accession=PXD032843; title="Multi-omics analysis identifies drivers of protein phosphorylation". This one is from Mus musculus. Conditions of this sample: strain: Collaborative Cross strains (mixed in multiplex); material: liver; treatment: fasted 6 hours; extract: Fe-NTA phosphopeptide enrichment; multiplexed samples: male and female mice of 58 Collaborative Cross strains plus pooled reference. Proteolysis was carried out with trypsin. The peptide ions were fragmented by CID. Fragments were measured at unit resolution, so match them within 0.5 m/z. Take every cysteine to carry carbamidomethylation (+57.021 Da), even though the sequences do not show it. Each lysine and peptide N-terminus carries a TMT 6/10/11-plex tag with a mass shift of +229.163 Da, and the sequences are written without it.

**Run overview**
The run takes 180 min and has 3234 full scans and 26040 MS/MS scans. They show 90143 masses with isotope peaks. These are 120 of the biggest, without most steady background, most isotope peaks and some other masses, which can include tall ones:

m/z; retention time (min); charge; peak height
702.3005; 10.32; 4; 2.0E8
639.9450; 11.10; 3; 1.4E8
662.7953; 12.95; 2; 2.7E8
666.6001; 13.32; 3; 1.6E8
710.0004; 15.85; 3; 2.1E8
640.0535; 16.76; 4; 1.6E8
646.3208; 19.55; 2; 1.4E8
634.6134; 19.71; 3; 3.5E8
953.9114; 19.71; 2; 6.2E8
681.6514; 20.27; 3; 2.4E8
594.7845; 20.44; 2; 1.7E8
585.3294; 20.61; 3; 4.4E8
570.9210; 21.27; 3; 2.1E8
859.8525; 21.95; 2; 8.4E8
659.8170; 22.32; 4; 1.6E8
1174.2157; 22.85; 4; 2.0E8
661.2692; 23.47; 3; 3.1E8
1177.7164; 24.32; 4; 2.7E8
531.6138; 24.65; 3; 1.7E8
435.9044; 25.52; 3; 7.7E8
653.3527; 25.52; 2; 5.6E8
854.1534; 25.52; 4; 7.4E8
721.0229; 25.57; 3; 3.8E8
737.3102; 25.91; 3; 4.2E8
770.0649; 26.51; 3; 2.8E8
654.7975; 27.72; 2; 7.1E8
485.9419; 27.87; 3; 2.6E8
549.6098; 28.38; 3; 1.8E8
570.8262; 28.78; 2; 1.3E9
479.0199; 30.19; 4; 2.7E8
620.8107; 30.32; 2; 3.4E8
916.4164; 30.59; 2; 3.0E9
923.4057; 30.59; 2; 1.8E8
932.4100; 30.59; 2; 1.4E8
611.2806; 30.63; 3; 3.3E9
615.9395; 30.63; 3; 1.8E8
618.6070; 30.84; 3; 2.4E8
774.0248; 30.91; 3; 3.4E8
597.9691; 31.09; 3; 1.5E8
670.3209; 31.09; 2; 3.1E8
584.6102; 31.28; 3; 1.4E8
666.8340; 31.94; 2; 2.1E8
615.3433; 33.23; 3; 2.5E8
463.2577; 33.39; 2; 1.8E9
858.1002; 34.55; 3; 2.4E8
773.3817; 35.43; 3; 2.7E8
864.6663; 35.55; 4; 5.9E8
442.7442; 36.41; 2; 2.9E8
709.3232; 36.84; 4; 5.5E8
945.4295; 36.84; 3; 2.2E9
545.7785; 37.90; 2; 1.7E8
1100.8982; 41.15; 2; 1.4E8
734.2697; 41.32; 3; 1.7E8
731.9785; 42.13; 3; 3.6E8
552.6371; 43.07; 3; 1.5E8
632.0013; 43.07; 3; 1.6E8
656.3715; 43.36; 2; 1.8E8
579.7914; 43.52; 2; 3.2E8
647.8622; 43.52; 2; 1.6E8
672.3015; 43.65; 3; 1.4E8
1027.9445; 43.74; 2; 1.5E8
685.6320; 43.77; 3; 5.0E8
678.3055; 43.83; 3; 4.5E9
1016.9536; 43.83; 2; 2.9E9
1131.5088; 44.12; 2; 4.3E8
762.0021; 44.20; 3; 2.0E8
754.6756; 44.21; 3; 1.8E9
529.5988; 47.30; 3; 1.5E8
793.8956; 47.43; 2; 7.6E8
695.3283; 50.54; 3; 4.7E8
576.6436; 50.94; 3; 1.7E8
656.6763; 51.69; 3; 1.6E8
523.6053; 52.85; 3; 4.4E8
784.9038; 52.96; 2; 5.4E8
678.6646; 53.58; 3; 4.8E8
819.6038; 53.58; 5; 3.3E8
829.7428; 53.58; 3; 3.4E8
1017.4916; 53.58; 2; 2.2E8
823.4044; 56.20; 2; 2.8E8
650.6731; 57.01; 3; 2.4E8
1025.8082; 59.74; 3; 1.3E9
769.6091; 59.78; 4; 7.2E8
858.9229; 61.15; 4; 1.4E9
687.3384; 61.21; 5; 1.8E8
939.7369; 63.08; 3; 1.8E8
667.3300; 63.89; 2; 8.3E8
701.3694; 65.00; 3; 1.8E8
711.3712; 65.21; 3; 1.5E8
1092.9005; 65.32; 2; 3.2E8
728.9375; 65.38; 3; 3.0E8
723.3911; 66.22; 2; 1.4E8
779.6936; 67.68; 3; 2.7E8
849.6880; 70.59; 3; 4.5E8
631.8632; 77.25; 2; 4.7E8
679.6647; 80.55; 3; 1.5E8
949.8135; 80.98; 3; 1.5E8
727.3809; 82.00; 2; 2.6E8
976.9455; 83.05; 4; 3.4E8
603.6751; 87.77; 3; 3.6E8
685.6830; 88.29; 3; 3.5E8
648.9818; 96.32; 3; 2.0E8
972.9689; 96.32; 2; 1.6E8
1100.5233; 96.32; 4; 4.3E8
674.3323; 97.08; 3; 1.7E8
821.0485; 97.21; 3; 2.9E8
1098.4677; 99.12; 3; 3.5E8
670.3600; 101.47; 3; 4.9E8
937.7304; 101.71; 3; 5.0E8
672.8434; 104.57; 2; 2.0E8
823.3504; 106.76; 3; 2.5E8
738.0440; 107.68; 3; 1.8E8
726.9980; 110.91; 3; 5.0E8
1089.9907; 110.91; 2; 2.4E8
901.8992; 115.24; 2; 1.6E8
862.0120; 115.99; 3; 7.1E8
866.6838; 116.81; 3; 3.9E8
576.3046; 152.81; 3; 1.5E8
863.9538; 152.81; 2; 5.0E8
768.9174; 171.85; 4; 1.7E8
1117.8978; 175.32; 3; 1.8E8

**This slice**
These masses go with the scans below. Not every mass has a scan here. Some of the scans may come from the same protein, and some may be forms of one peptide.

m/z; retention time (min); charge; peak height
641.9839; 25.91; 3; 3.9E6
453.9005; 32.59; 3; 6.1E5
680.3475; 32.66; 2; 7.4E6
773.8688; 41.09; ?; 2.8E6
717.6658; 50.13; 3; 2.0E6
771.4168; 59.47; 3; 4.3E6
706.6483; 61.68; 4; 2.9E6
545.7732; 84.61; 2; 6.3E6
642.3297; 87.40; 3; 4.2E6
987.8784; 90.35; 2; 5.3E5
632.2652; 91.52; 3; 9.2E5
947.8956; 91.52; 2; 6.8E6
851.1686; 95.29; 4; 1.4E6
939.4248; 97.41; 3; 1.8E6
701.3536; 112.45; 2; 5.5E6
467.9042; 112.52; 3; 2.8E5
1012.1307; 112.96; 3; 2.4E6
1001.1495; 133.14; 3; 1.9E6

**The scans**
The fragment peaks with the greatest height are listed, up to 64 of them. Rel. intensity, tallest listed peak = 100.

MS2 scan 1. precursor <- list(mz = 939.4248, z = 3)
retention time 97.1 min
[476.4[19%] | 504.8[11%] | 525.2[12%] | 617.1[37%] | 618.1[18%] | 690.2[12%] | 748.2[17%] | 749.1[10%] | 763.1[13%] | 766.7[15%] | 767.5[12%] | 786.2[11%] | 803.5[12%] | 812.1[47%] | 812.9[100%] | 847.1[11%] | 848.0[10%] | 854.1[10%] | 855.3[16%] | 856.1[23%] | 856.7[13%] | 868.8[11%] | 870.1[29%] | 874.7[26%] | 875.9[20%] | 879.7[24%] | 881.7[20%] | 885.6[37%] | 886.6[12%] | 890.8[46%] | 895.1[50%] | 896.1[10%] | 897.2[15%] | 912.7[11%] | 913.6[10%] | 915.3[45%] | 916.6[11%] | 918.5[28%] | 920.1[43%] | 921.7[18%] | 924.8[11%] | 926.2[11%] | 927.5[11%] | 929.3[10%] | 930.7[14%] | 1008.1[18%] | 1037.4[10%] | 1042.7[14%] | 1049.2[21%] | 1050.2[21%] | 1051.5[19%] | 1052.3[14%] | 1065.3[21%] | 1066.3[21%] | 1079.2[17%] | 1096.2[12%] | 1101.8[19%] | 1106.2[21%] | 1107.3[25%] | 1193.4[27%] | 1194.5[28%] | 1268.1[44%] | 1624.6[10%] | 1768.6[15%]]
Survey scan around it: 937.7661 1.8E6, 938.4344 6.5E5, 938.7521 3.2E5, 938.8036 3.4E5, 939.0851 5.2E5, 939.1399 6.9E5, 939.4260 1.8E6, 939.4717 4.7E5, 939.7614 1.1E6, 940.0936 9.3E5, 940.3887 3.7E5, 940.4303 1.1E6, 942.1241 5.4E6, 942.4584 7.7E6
Leading candidate: NVM(+15.99)SAFGLTDDQVSGPPS(+79.97)APTEDR
Estimated confidence: probable, 90%
Protein: TFG protein (Tfg, Q9Z1A1)
Peaks accounted for: b6 (895.1) | b13²⁺ (812.1) | y5 (617.1) | y11 (1193.4) | b14²⁺ (856.1) | y9 (1049.2) | y10 (1106.2) | b8 (1065.3) | y5 iso1 (618.1) | y10-H3PO4 (1008.1) | b5 (748.2) | b12²⁺ (763.1) | y9²⁺ (525.2) | a8 (1037.4) | b6 iso1 (896.1) | b5 iso1 (749.1) | y8-H3PO4 (854.1)

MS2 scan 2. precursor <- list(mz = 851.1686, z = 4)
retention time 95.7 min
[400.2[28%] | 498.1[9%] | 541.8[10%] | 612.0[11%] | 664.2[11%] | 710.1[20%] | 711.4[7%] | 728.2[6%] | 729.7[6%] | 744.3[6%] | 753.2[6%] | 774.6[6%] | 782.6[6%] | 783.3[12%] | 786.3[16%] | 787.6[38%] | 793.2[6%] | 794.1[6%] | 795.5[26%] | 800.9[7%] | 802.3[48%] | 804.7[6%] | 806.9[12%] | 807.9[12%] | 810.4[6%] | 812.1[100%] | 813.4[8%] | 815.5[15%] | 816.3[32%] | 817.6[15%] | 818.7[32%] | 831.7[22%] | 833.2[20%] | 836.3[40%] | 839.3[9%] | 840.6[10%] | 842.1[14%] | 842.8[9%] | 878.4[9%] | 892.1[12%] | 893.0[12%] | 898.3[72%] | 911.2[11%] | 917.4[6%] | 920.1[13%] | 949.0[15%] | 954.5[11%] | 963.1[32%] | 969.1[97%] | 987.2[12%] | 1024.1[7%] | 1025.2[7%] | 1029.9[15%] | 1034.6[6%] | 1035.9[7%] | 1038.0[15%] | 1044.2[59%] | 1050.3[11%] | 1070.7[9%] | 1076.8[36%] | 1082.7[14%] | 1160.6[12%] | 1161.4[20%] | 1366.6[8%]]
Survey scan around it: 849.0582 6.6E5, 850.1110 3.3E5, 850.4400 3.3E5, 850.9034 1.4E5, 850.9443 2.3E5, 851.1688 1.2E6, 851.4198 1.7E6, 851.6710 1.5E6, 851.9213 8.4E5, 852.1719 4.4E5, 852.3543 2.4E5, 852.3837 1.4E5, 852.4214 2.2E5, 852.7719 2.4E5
Leading candidate: TS(+79.97)PDSERPPASEPVWERPWSVEEIRR
Estimated confidence: probable, 85%
Also possible: anything else (unlikely, 15%)
Protein: WASH complex subunit 2 (Washc2, Q6PGL7)
Peaks accounted for: y24³⁺ (969.1) | y22³⁺ (898.3) | b25-H3PO4³⁺ (1044.2) | b25³⁺ (1076.8) | b2-H3PO4 (400.2) | b14-H3PO4²⁺ (831.7) | b4 (710.1) | b16²⁺ (1038.0) | y14²⁺ (920.1) | y19²⁺ (1160.6) | y14-H2O²⁺ or b22-H3PO4³⁺ (911.2) | b2 (498.1) | b22-H3PO4²⁺ (1366.6)

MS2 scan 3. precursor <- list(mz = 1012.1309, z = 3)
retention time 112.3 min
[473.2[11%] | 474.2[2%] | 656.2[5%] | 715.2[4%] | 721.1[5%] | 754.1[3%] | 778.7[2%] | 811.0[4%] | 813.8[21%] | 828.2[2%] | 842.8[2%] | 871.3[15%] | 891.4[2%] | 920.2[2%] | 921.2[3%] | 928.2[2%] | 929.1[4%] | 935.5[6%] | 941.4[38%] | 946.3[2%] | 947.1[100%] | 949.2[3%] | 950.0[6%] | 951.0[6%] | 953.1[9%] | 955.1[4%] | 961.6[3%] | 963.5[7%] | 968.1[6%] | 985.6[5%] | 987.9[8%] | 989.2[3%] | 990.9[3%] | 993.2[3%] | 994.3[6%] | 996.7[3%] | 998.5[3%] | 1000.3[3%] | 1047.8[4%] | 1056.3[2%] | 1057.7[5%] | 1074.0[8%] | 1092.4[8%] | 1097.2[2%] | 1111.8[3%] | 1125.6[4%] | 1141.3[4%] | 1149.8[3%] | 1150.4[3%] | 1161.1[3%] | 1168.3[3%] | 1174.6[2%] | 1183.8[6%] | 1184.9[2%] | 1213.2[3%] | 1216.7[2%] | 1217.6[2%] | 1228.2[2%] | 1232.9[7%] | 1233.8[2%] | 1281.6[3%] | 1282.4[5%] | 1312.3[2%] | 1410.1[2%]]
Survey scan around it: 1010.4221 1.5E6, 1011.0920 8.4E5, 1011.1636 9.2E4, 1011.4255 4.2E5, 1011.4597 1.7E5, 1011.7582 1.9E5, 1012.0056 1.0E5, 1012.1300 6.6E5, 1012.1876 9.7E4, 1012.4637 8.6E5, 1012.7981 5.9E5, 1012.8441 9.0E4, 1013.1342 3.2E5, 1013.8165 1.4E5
Leading candidate: AGNS(+79.97)DS(+79.97)EEDDANERVDLILEPK
Estimated confidence: confident, 99%
Protein: WASH complex subunit 2 (Washc2, Q6PGL7)
Peaks accounted for: y6 (941.4) | y12²⁺ or b13-H3PO4²⁺ (813.8) | y13²⁺ (871.3) | y2 (473.2) | y17-H3PO4²⁺ (1092.4) | y4 (715.2) | b5 (754.1) | b16-H3PO4²⁺ (998.5) | b6 (921.2) | y2 iso1 (474.2) | y5 (828.2) | b14-H3PO4²⁺ (891.4)

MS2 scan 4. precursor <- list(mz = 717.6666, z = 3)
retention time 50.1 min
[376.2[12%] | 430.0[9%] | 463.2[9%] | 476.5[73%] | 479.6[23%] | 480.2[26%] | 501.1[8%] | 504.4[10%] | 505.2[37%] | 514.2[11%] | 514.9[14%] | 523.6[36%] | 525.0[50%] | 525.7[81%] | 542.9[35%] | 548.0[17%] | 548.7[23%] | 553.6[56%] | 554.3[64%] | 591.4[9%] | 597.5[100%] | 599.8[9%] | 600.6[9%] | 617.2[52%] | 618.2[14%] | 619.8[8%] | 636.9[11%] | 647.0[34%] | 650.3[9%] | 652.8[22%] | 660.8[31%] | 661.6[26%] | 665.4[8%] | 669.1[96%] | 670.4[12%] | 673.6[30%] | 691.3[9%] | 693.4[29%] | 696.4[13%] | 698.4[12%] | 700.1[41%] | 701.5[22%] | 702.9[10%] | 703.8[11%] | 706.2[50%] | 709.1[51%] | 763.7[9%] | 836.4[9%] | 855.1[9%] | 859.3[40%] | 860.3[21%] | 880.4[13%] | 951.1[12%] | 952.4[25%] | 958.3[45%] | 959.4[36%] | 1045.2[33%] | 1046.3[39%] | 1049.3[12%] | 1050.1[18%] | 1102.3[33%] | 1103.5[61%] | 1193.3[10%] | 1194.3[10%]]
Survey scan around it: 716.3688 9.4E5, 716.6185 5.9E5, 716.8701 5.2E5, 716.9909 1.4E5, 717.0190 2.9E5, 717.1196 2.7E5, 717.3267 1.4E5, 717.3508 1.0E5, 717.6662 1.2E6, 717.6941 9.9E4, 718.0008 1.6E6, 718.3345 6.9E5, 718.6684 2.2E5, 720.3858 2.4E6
Relative to scan 1, this peptide measures about 665.27 Da lighter. The peaks in common include scan 1's y5, y9, y9²⁺ and y11.
Leading candidate: GLTDDQVSGPPS(+79.97)APTEDR
Estimated confidence: probable, 95%
Protein: TFG protein (Tfg, Q9Z1A1)
Peaks accounted for: y8²⁺ or y9-H3PO4²⁺ (476.5) | y10²⁺ (553.6) | y5 (617.2) | y9²⁺ (525.0) | b7 (958.3) | b6 (859.3) | y12²⁺ (647.0) | b8 (1045.2) | b9 (1102.3) | y8 (952.4) | b6 iso1 (860.3) | y5 iso1 (618.2) | y9 (1049.3) | y11 (1193.3) | y7 (855.1) | b10²⁺ (600.6) | b3 (501.1)

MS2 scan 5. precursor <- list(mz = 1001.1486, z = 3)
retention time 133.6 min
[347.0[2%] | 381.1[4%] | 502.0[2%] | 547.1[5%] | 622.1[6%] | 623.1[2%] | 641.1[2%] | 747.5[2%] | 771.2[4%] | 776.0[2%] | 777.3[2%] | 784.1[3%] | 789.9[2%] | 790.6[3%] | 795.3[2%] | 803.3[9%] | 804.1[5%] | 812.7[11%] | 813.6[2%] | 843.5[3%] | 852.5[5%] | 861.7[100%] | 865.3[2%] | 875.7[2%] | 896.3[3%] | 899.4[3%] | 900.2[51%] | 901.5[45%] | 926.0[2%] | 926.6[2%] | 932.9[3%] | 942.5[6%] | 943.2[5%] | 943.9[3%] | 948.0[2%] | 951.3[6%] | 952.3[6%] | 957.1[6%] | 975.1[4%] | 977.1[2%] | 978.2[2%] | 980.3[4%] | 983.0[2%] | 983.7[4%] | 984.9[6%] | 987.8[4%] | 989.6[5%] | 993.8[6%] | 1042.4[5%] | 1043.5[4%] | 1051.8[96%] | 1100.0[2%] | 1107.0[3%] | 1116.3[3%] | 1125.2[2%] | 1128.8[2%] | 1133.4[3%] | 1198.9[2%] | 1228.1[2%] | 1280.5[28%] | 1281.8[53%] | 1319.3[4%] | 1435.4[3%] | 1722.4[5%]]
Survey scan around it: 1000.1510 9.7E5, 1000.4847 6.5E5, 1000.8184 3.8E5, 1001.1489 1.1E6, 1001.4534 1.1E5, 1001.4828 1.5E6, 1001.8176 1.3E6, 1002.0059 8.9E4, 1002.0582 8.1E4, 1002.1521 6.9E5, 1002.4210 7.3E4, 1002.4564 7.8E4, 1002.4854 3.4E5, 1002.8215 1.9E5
Leading candidate: LLDSLEPPGEPGPSTS(+79.97)IPENDTVDGR
Estimated confidence: possible, 55%
Also possible: LLDSLEPPGEPGPS(+79.97)TSIPENDTVDGR (unlikely, 20%); LLDSLEPPGEPGPST(+79.97)SIPENDTVDGR (unlikely, 15%)
Protein: TFG protein (Tfg, Q9Z1A1)
Peaks accounted for under the best match: y16²⁺ (861.7) | y20²⁺ (1051.8) | b6 (900.2) | b10 (1280.5) | y15²⁺ (812.7) | b17-H3PO4²⁺ (951.3) | y5 (547.1) | b5 (771.2) | y14²⁺ (784.1) | b9-H2O (1133.4) | b16²⁺ (943.9) | y3 (347.0) | y17²⁺ (926.0)

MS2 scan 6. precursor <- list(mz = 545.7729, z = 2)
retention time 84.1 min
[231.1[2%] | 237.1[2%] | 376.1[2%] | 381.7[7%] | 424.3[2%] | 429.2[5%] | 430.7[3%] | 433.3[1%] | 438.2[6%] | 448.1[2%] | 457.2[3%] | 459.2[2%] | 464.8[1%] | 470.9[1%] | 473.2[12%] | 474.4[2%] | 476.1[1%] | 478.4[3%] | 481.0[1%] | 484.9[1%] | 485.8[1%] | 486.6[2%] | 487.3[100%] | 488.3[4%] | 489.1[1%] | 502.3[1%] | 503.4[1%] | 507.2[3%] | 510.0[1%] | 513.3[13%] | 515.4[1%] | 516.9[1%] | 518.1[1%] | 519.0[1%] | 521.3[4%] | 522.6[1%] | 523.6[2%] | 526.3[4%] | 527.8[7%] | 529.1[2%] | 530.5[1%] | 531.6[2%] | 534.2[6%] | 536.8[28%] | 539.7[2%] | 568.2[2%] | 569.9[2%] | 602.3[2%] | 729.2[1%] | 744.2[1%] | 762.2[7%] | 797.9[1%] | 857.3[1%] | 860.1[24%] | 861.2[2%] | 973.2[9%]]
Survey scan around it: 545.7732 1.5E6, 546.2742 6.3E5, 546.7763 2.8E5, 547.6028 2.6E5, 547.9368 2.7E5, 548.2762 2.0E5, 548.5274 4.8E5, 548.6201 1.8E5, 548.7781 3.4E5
Leading candidate: QTSS(+79.97)FLV
Estimated confidence: possible, 50%
Also possible: QTS(+79.97)SFLV (possible, 40%)
Protein: Junctional adhesion molecule A (F11r, O88792)
Peaks accounted for under the best match: precursor-H2O²⁺ (536.8) | b5 (860.1) | b6 (973.2) | b5-H3PO4 (762.2) | y5-H3PO4 (534.2) | b5 iso1 (861.2)

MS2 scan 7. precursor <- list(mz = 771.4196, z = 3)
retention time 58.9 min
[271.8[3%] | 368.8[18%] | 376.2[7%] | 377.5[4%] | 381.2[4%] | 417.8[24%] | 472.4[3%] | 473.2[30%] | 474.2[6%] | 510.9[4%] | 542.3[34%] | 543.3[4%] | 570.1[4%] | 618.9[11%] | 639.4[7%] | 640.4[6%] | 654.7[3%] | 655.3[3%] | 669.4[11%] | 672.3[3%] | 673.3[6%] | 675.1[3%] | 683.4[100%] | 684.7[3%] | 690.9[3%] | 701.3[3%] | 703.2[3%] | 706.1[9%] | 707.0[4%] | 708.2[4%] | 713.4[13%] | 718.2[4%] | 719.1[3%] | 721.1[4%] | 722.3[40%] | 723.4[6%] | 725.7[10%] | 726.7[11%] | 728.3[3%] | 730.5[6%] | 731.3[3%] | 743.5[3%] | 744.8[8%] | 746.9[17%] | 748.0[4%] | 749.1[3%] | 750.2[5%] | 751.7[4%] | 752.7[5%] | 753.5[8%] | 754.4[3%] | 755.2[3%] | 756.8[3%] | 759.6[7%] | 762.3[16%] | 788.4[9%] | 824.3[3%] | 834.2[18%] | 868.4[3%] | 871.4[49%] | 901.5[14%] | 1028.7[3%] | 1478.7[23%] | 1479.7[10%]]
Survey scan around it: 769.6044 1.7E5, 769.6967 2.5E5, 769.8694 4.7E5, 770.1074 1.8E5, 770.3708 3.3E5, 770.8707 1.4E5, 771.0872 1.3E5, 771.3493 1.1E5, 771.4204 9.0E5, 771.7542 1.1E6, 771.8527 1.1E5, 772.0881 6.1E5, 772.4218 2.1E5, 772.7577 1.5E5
Leading candidate: ARPAQAPVSEELPPS(+79.97)PK
Estimated confidence: confident, 99%
Protein: WASH complex subunit 2 (Washc2, Q6PGL7)
Peaks accounted for: b11²⁺ (683.4) | b15-H3PO4²⁺ (871.4) | y3-H3PO4 (542.3) | y2 (473.2) | y5²⁺ (417.8) | b12 (1478.7) | y5 (834.2) | y5-H3PO4²⁺ (368.8) | b10²⁺ (618.9) | b12 iso1 (1479.7) | b13²⁺ (788.4) | y11²⁺ (744.8) | b5 (753.5) | y4-H3PO4 (639.4) | y1 (376.2) | b8²⁺ (510.9) | y3-H3PO4 iso1 (543.3) | b6 (824.3) | b5 iso1 (754.4) | y3-H3PO4²⁺ (271.8)

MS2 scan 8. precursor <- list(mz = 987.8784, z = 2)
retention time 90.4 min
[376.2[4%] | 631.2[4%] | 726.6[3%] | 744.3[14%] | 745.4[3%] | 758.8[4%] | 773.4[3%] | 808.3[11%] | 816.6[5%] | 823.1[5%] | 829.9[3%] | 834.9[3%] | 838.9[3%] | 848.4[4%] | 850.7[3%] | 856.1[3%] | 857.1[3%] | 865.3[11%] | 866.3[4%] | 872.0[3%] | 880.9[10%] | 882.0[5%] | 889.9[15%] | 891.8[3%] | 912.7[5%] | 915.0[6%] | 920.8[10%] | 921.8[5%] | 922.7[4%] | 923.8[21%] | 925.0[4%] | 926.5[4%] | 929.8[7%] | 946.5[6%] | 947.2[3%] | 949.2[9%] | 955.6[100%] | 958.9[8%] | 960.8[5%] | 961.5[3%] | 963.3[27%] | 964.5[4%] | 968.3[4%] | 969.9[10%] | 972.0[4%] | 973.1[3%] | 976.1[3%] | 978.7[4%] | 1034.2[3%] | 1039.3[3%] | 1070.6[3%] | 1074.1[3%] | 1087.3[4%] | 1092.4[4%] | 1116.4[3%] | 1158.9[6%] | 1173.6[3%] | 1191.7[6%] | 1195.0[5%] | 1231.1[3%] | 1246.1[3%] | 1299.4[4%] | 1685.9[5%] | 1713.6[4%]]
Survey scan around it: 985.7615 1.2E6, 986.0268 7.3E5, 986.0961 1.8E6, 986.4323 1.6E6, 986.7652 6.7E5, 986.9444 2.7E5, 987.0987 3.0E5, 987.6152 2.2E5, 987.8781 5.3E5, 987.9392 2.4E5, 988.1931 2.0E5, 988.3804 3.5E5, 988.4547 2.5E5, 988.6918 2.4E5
Leading candidate: NSSLLS(+79.97)FDS(+79.97)EDENE
Estimated confidence: probable, 90%
Protein: Uncharacterized protein KIAA1143 homolog (Q8K039)
Peaks accounted for: b5 (744.3) | b4 (631.2) | b12 (1713.6) | b5 iso1 (745.4) | b8 (1173.6) | b5-H2O (726.6)

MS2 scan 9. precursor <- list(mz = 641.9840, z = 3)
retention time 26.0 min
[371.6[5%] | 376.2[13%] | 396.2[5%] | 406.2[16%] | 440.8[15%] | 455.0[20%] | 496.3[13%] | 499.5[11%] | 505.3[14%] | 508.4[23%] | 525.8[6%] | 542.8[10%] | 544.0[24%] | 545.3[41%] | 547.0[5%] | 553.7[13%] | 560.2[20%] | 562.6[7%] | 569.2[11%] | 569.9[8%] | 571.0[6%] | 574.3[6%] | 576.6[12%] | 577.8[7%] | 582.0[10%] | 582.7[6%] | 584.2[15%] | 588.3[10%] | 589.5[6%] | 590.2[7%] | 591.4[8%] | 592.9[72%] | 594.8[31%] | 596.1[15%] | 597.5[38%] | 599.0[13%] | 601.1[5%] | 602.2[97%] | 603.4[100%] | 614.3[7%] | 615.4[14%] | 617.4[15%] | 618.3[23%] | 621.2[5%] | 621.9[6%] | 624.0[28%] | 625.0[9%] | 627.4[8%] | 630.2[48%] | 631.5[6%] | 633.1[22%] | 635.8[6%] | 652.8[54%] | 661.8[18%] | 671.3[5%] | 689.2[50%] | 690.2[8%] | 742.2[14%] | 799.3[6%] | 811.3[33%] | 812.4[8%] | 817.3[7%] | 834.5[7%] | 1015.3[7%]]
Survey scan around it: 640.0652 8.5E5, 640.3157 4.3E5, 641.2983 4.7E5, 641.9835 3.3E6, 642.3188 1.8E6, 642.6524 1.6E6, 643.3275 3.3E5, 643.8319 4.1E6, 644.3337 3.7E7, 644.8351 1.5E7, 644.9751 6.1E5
Leading candidate: FNGGHS(+79.97)PTQSPEK
Estimated confidence: confident, 99%
Protein: CD2-associated protein (Cd2ap, Q9JLQ0)
Peaks accounted for: y3 (602.2) | b10-H2O²⁺ (652.8) | y4 (689.2) | b8-H2O²⁺ (545.3) | b6-H3PO4 (811.3) | b9²⁺ (618.3) | y7²⁺ (508.4) | b6²⁺ or b7-H3PO4²⁺ (455.0) | b10²⁺ (661.8) | b6-H3PO4²⁺ (406.2) | y3-H2O (584.2) | b5 (742.2) | y2 or b8-H3PO4²⁺ (505.3) | y1 (376.2) | b9-H3PO4²⁺ (569.2) | y8-H3PO4²⁺ (542.8) | b6-H3PO4 iso1 (812.4) | y4 iso1 (690.2) | y5 (817.3) | y5-H2O (799.3) | y4-H2O (671.3) | b5²⁺ (371.6)

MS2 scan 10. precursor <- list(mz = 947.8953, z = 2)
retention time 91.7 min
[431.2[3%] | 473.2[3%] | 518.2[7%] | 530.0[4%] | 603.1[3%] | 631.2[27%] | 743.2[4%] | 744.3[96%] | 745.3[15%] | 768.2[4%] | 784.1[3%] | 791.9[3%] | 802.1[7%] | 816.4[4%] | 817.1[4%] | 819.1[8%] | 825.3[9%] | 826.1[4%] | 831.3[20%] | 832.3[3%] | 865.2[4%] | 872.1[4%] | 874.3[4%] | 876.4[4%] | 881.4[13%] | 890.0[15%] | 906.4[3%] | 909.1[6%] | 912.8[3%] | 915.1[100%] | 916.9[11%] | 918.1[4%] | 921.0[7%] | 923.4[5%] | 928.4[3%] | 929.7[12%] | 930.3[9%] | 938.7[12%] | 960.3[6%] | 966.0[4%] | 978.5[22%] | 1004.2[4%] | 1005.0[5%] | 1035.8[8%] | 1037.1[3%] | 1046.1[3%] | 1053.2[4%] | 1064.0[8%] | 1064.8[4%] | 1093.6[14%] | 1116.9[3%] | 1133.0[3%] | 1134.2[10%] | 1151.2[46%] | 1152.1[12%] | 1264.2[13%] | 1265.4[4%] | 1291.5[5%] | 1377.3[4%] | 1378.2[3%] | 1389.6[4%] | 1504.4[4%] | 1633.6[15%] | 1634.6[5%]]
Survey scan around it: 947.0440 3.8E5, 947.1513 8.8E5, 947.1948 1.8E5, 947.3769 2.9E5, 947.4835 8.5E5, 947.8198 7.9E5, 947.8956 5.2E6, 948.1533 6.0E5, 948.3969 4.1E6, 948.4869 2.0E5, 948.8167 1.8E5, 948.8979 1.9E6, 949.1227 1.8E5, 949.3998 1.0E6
Compared with scan 8, this peptide measures about 79.97 Da lighter. Recurring here: scan 8's b4 and b5. Moved by the same mass: scan 8's b8 to 1093.6, b12 to 1633.6.
Leading candidate: NSSLLSFDS(+79.97)EDENE
Estimated confidence: confident, 99%
Protein: Uncharacterized protein KIAA1143 homolog (Q8K039)
Peaks accounted for: b5 (744.3) | y9 (1151.2) | b4 (631.2) | b7 (978.5) | b6 (831.3) | b5 iso1 (745.3) | b12 (1633.6) | b8 (1093.6) | y10 (1264.2) | y9 iso1 (1152.1) | precursor-H2O²⁺ (938.7) | y7 (916.9) | y9-NH3 (1134.2) | y7-H3PO4 (819.1) | b3 (518.2) | y6 (802.1) | b7-H2O (960.3) | b12 iso1 (1634.6) | b10-H3PO4 (1291.5) | b11 (1504.4) | y7 iso1 (918.1) | y8-H3PO4 (966.0) | b10 (1389.6) | y11 (1377.3) | y9-H3PO4 (1053.2) | y10 iso1 (1265.4) | a4 (603.1) | b6 iso1 (832.3) | y6-H2O (784.1) | b2 (431.2) | y8-H2O (1046.1) | y11 iso1 (1378.2)

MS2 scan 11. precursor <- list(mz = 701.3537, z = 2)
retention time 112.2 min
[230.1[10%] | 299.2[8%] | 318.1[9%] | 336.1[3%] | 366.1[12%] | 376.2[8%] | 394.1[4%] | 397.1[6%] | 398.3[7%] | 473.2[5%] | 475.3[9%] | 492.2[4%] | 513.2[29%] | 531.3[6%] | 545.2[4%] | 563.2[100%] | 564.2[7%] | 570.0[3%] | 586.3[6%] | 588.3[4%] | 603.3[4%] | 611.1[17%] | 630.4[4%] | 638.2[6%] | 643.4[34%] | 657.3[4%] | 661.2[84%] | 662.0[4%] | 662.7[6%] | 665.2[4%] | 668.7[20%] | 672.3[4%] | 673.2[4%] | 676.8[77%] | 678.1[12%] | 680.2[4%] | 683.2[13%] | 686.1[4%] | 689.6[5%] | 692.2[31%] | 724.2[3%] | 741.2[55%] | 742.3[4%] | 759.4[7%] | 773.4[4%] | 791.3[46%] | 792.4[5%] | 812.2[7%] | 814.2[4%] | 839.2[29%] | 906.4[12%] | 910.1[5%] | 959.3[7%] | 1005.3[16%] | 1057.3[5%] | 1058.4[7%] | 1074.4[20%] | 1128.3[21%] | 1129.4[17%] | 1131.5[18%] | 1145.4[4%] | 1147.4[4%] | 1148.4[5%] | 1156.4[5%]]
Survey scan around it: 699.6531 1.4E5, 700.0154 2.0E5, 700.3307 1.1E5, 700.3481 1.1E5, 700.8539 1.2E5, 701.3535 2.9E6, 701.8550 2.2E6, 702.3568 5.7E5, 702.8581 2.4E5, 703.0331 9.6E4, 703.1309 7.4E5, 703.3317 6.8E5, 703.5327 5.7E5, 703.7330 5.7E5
Leading candidate: S(+79.97)VDLDAFVAR
Estimated confidence: confident, 99%
Protein: CD2-associated protein (Cd2ap, Q9JLQ0)
Peaks accounted for: y5 (563.2) | b5-H3PO4 (741.2) | y7 (791.3) | precursor-H2O²⁺ (692.2) | b5 (839.2) | b3-H3PO4 (513.2) | b3 (611.1) | y9 (1005.3) | y8 (906.4) | b6-H3PO4 (812.2) | y5 iso1 (564.2) | b8-H3PO4 (1058.4) | b7-H3PO4 (959.3) | b1 (397.1) | b6 (910.1) | b8 (1156.4) | y7 iso1 (792.4) | b7 (1057.3) | y4 (492.2) | y5-H2O (545.2) | b5-H3PO4 iso1 (742.3) | y7-H2O (773.4) | b4 (724.2)

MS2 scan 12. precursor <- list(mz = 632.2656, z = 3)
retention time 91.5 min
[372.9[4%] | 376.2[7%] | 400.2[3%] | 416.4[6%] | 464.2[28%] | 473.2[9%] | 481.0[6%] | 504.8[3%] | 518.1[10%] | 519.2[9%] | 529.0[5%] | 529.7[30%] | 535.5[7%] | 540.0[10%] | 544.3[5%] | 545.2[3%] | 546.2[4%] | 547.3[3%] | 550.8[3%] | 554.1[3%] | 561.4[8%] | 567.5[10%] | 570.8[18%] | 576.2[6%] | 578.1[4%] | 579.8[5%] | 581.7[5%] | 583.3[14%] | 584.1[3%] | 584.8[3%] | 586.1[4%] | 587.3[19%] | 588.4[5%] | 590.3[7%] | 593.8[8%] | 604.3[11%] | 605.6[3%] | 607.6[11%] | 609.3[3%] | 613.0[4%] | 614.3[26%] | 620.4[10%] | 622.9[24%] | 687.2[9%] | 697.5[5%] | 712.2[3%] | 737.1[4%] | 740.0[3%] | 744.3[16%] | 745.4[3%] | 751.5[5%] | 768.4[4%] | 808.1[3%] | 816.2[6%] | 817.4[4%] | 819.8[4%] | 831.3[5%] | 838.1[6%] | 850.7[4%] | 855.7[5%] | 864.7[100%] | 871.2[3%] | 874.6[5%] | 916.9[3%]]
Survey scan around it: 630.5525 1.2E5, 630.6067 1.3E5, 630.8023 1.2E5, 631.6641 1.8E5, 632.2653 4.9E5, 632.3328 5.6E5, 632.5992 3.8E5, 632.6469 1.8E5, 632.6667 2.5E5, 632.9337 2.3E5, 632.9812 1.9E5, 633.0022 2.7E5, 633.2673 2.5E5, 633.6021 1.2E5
Leading candidate: NSSLLS(+79.97)FDSEDENE
Estimated confidence: unlikely, 35%
Also possible: NSSLLSFDS(+79.97)EDENE (unlikely, 25%); anything else (possible, 40%)
Protein: Uncharacterized protein KIAA1143 homolog (Q8K039), if the peptide is right
Peaks accounted for under the best match: b7²⁺ (529.7) | b4-NH3 (614.3) | b8²⁺ (587.3) | b3 (518.1)

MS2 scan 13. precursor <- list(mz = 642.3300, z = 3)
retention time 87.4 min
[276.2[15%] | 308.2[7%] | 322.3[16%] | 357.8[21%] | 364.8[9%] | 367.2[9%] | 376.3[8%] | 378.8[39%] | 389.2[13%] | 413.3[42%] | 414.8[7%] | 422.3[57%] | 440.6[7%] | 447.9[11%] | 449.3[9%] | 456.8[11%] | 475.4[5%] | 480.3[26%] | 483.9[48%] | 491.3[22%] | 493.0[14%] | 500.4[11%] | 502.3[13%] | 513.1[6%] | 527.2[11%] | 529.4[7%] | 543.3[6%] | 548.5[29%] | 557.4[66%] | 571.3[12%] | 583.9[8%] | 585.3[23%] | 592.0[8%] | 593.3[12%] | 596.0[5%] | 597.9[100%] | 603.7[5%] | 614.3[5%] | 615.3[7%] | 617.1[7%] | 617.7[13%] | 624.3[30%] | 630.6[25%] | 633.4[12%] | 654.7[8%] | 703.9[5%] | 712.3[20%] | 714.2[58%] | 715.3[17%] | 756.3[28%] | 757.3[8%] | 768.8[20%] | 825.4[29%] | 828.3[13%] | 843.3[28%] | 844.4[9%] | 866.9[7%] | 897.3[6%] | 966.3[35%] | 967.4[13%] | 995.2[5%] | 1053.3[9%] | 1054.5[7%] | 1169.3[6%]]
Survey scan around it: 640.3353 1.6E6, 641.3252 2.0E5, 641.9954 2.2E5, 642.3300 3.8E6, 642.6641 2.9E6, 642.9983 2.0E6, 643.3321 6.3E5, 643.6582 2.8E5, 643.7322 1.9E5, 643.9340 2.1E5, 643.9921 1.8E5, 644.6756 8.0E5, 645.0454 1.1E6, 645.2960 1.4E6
Leading candidate: HLYISSS(+79.97)NPDLITR
Estimated confidence: possible, 55%
Also possible: HLYISS(+79.97)SNPDLITR (unlikely, 35%); HLYIS(+79.97)SSNPDLITR (unlikely, 5%)
Protein: Tyrosine-protein phosphatase non-receptor type 21 (Ptpn21, Q62136)
Peaks accounted for under the best match: b8-H3PO4²⁺ (557.4) | y6 (714.2) | b5²⁺ (422.3) | b4²⁺ (378.8) | b12²⁺ or b5-H2O (825.4) | b4 (756.3) | b5 (843.3) | b2 (480.3) | y10²⁺ (585.3) | y6²⁺ (357.8) | b11²⁺ (768.8) | b10²⁺ (712.3) | y6 iso1 (715.3) | b3²⁺ (322.3) | y2 (276.2) | y9-H3PO4²⁺ (493.0) | y7 (828.3) | y4 (502.3) | y3 (389.2) | b7-H3PO4²⁺ (500.4) | y8-H3PO4²⁺ (449.3) | b1 (367.2) | b5 iso1 (844.4) | b9²⁺ (654.7) | b4 iso1 (757.3) | y7²⁺ (414.8) | y5 (617.1) | b13-H2O²⁺ (866.9) | a3 (615.3) | y10 (1169.3) | y8-H3PO4 (897.3) | y8 (995.2)

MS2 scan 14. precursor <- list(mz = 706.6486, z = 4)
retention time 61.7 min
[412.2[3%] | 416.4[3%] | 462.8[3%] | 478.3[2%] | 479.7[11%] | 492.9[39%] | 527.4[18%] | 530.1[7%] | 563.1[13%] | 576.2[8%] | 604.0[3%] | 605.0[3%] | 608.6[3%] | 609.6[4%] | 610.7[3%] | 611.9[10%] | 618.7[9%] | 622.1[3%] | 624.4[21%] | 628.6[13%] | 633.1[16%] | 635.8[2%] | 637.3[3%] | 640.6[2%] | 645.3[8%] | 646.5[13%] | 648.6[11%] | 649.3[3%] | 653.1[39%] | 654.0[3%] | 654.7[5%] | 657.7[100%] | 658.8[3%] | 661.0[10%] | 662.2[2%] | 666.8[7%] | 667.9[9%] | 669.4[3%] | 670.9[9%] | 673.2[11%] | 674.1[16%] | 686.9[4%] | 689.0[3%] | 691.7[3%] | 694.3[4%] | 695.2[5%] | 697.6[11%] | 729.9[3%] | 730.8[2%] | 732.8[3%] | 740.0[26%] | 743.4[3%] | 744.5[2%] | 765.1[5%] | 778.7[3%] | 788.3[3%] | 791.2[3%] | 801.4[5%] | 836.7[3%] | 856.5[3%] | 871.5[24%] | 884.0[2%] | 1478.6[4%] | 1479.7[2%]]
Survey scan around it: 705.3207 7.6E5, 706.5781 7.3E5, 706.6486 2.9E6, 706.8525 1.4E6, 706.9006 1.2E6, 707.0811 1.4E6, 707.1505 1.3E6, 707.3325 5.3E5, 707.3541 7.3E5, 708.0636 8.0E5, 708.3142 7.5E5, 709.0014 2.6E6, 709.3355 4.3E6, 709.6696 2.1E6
Leading candidate: ARPAQAPVSEELPPS(+79.97)PKPGK
Estimated confidence: probable, 90%
Protein: WASH complex subunit 2 (Washc2, Q6PGL7)
Peaks accounted for: y5²⁺ (492.9) | b12²⁺ (740.0) | b15-H3PO4²⁺ (871.5) | y8-H3PO4²⁺ (624.4) | y6-H3PO4²⁺ (527.4) | b10²⁺ (618.7) | y7-H3PO4²⁺ or y6²⁺ (576.2) | y9²⁺ (729.9) | y2-NH3 (416.4)

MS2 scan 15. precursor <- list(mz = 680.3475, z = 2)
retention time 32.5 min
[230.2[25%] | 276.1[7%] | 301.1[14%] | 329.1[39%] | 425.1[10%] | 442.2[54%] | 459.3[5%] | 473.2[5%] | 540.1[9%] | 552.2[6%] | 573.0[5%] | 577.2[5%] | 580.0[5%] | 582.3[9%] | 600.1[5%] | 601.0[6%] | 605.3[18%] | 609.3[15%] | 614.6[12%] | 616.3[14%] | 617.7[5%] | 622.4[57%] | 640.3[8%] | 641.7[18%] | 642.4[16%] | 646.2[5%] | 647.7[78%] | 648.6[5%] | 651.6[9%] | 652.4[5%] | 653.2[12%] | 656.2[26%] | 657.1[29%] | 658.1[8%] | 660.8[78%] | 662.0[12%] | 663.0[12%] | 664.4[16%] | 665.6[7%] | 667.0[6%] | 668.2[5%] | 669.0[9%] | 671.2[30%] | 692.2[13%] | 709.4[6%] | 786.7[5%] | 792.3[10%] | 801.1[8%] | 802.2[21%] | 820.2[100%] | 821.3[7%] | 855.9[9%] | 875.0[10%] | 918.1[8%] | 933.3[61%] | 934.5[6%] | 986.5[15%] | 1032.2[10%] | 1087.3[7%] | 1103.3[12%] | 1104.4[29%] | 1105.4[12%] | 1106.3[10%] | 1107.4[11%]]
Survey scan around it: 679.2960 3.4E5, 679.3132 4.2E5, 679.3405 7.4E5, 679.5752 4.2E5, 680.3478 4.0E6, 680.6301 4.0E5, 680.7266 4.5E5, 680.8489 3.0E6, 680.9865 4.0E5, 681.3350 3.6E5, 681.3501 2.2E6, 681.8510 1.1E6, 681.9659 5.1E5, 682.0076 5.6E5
Leading candidate: VIYSQPS(+79.97)TR
Estimated confidence: probable, 90%
Also possible: VIYSQPST(+79.97)R (unlikely, 10%)
Protein: Junctional adhesion molecule A (F11r, O88792)
Peaks accounted for under the best match: y7-H3PO4 (820.2) | y8-H3PO4 (933.3) | b2 (442.2) | b1 (329.1) | precursor-H2O²⁺ (671.2) | b3 (605.3) | b7-H3PO4 (986.5) | a1 (301.1) | b4 (692.2) | y3-H2O (425.1) | y4 (540.1) | y7 (918.1) | y7-H3PO4 iso1 (821.3) | y2 (276.1) | y8-H3PO4 iso1 (934.5) | a3 (577.2) | y5 (668.2)

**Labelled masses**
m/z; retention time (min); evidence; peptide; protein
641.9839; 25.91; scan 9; FNGGHS(+79.97)PTQSPEK; Cd2ap
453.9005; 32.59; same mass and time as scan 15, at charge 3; VIYSQPS(+79.97)TR (site uncertain); F11r
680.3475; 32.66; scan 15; VIYSQPS(+79.97)TR (site uncertain); F11r
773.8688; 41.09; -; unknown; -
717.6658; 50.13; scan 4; GLTDDQVSGPPS(+79.97)APTEDR; Tfg
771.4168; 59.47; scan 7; ARPAQAPVSEELPPS(+79.97)PK; Washc2
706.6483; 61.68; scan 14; ARPAQAPVSEELPPS(+79.97)PKPGK; Washc2
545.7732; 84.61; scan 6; QTSS(+79.97)FLV (site uncertain); F11r
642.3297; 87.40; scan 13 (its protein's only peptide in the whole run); HLYISSS(+79.97)NPDLITR (site uncertain); Ptpn21 (rests on one peptide)
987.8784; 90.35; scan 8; NSSLLS(+79.97)FDS(+79.97)EDENE; Uncharacterized protein KIAA1143 homolog (Q8K039)
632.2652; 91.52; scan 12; NSSLLS(+79.97)FDSEDENE (only a guess); Uncharacterized protein KIAA1143 homolog (Q8K039), if the peptide is right
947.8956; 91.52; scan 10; NSSLLSFDS(+79.97)EDENE; Uncharacterized protein KIAA1143 homolog (Q8K039)
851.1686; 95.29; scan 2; TS(+79.97)PDSERPPASEPVWERPWSVEEIRR; Washc2
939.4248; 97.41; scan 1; NVM(+15.99)SAFGLTDDQVSGPPS(+79.97)APTEDR; Tfg
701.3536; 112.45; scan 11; S(+79.97)VDLDAFVAR; Cd2ap
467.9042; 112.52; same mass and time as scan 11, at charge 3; S(+79.97)VDLDAFVAR; Cd2ap
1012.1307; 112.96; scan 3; AGNS(+79.97)DS(+79.97)EEDDANERVDLILEPK; Washc2
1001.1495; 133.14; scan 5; LLDSLEPPGEPGPSTS(+79.97)IPENDTVDGR (site uncertain); Tfg

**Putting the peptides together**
- Scans 1, 4 and 5: 3 peptides of TFG protein (Tfg, Q9Z1A1). These scans cover residues 119-144 and 181-204 of its 397 residues.
- Scans 2, 3, 7 and 14: 4 peptides of WASH complex subunit 2 (Washc2, Q6PGL7). These scans cover residues 4-29, 154-175 and 374-393 of its 1334 residues.
- Scans 6 and 15: 2 peptides of Junctional adhesion molecule A (F11r, O88792). These scans cover residues 279-287 and 294-300 of its 300 residues.
- Scans 9 and 11: 2 peptides of CD2-associated protein (Cd2ap, Q9JLQ0). These scans cover residues 458-467 and 505-517 of its 637 residues.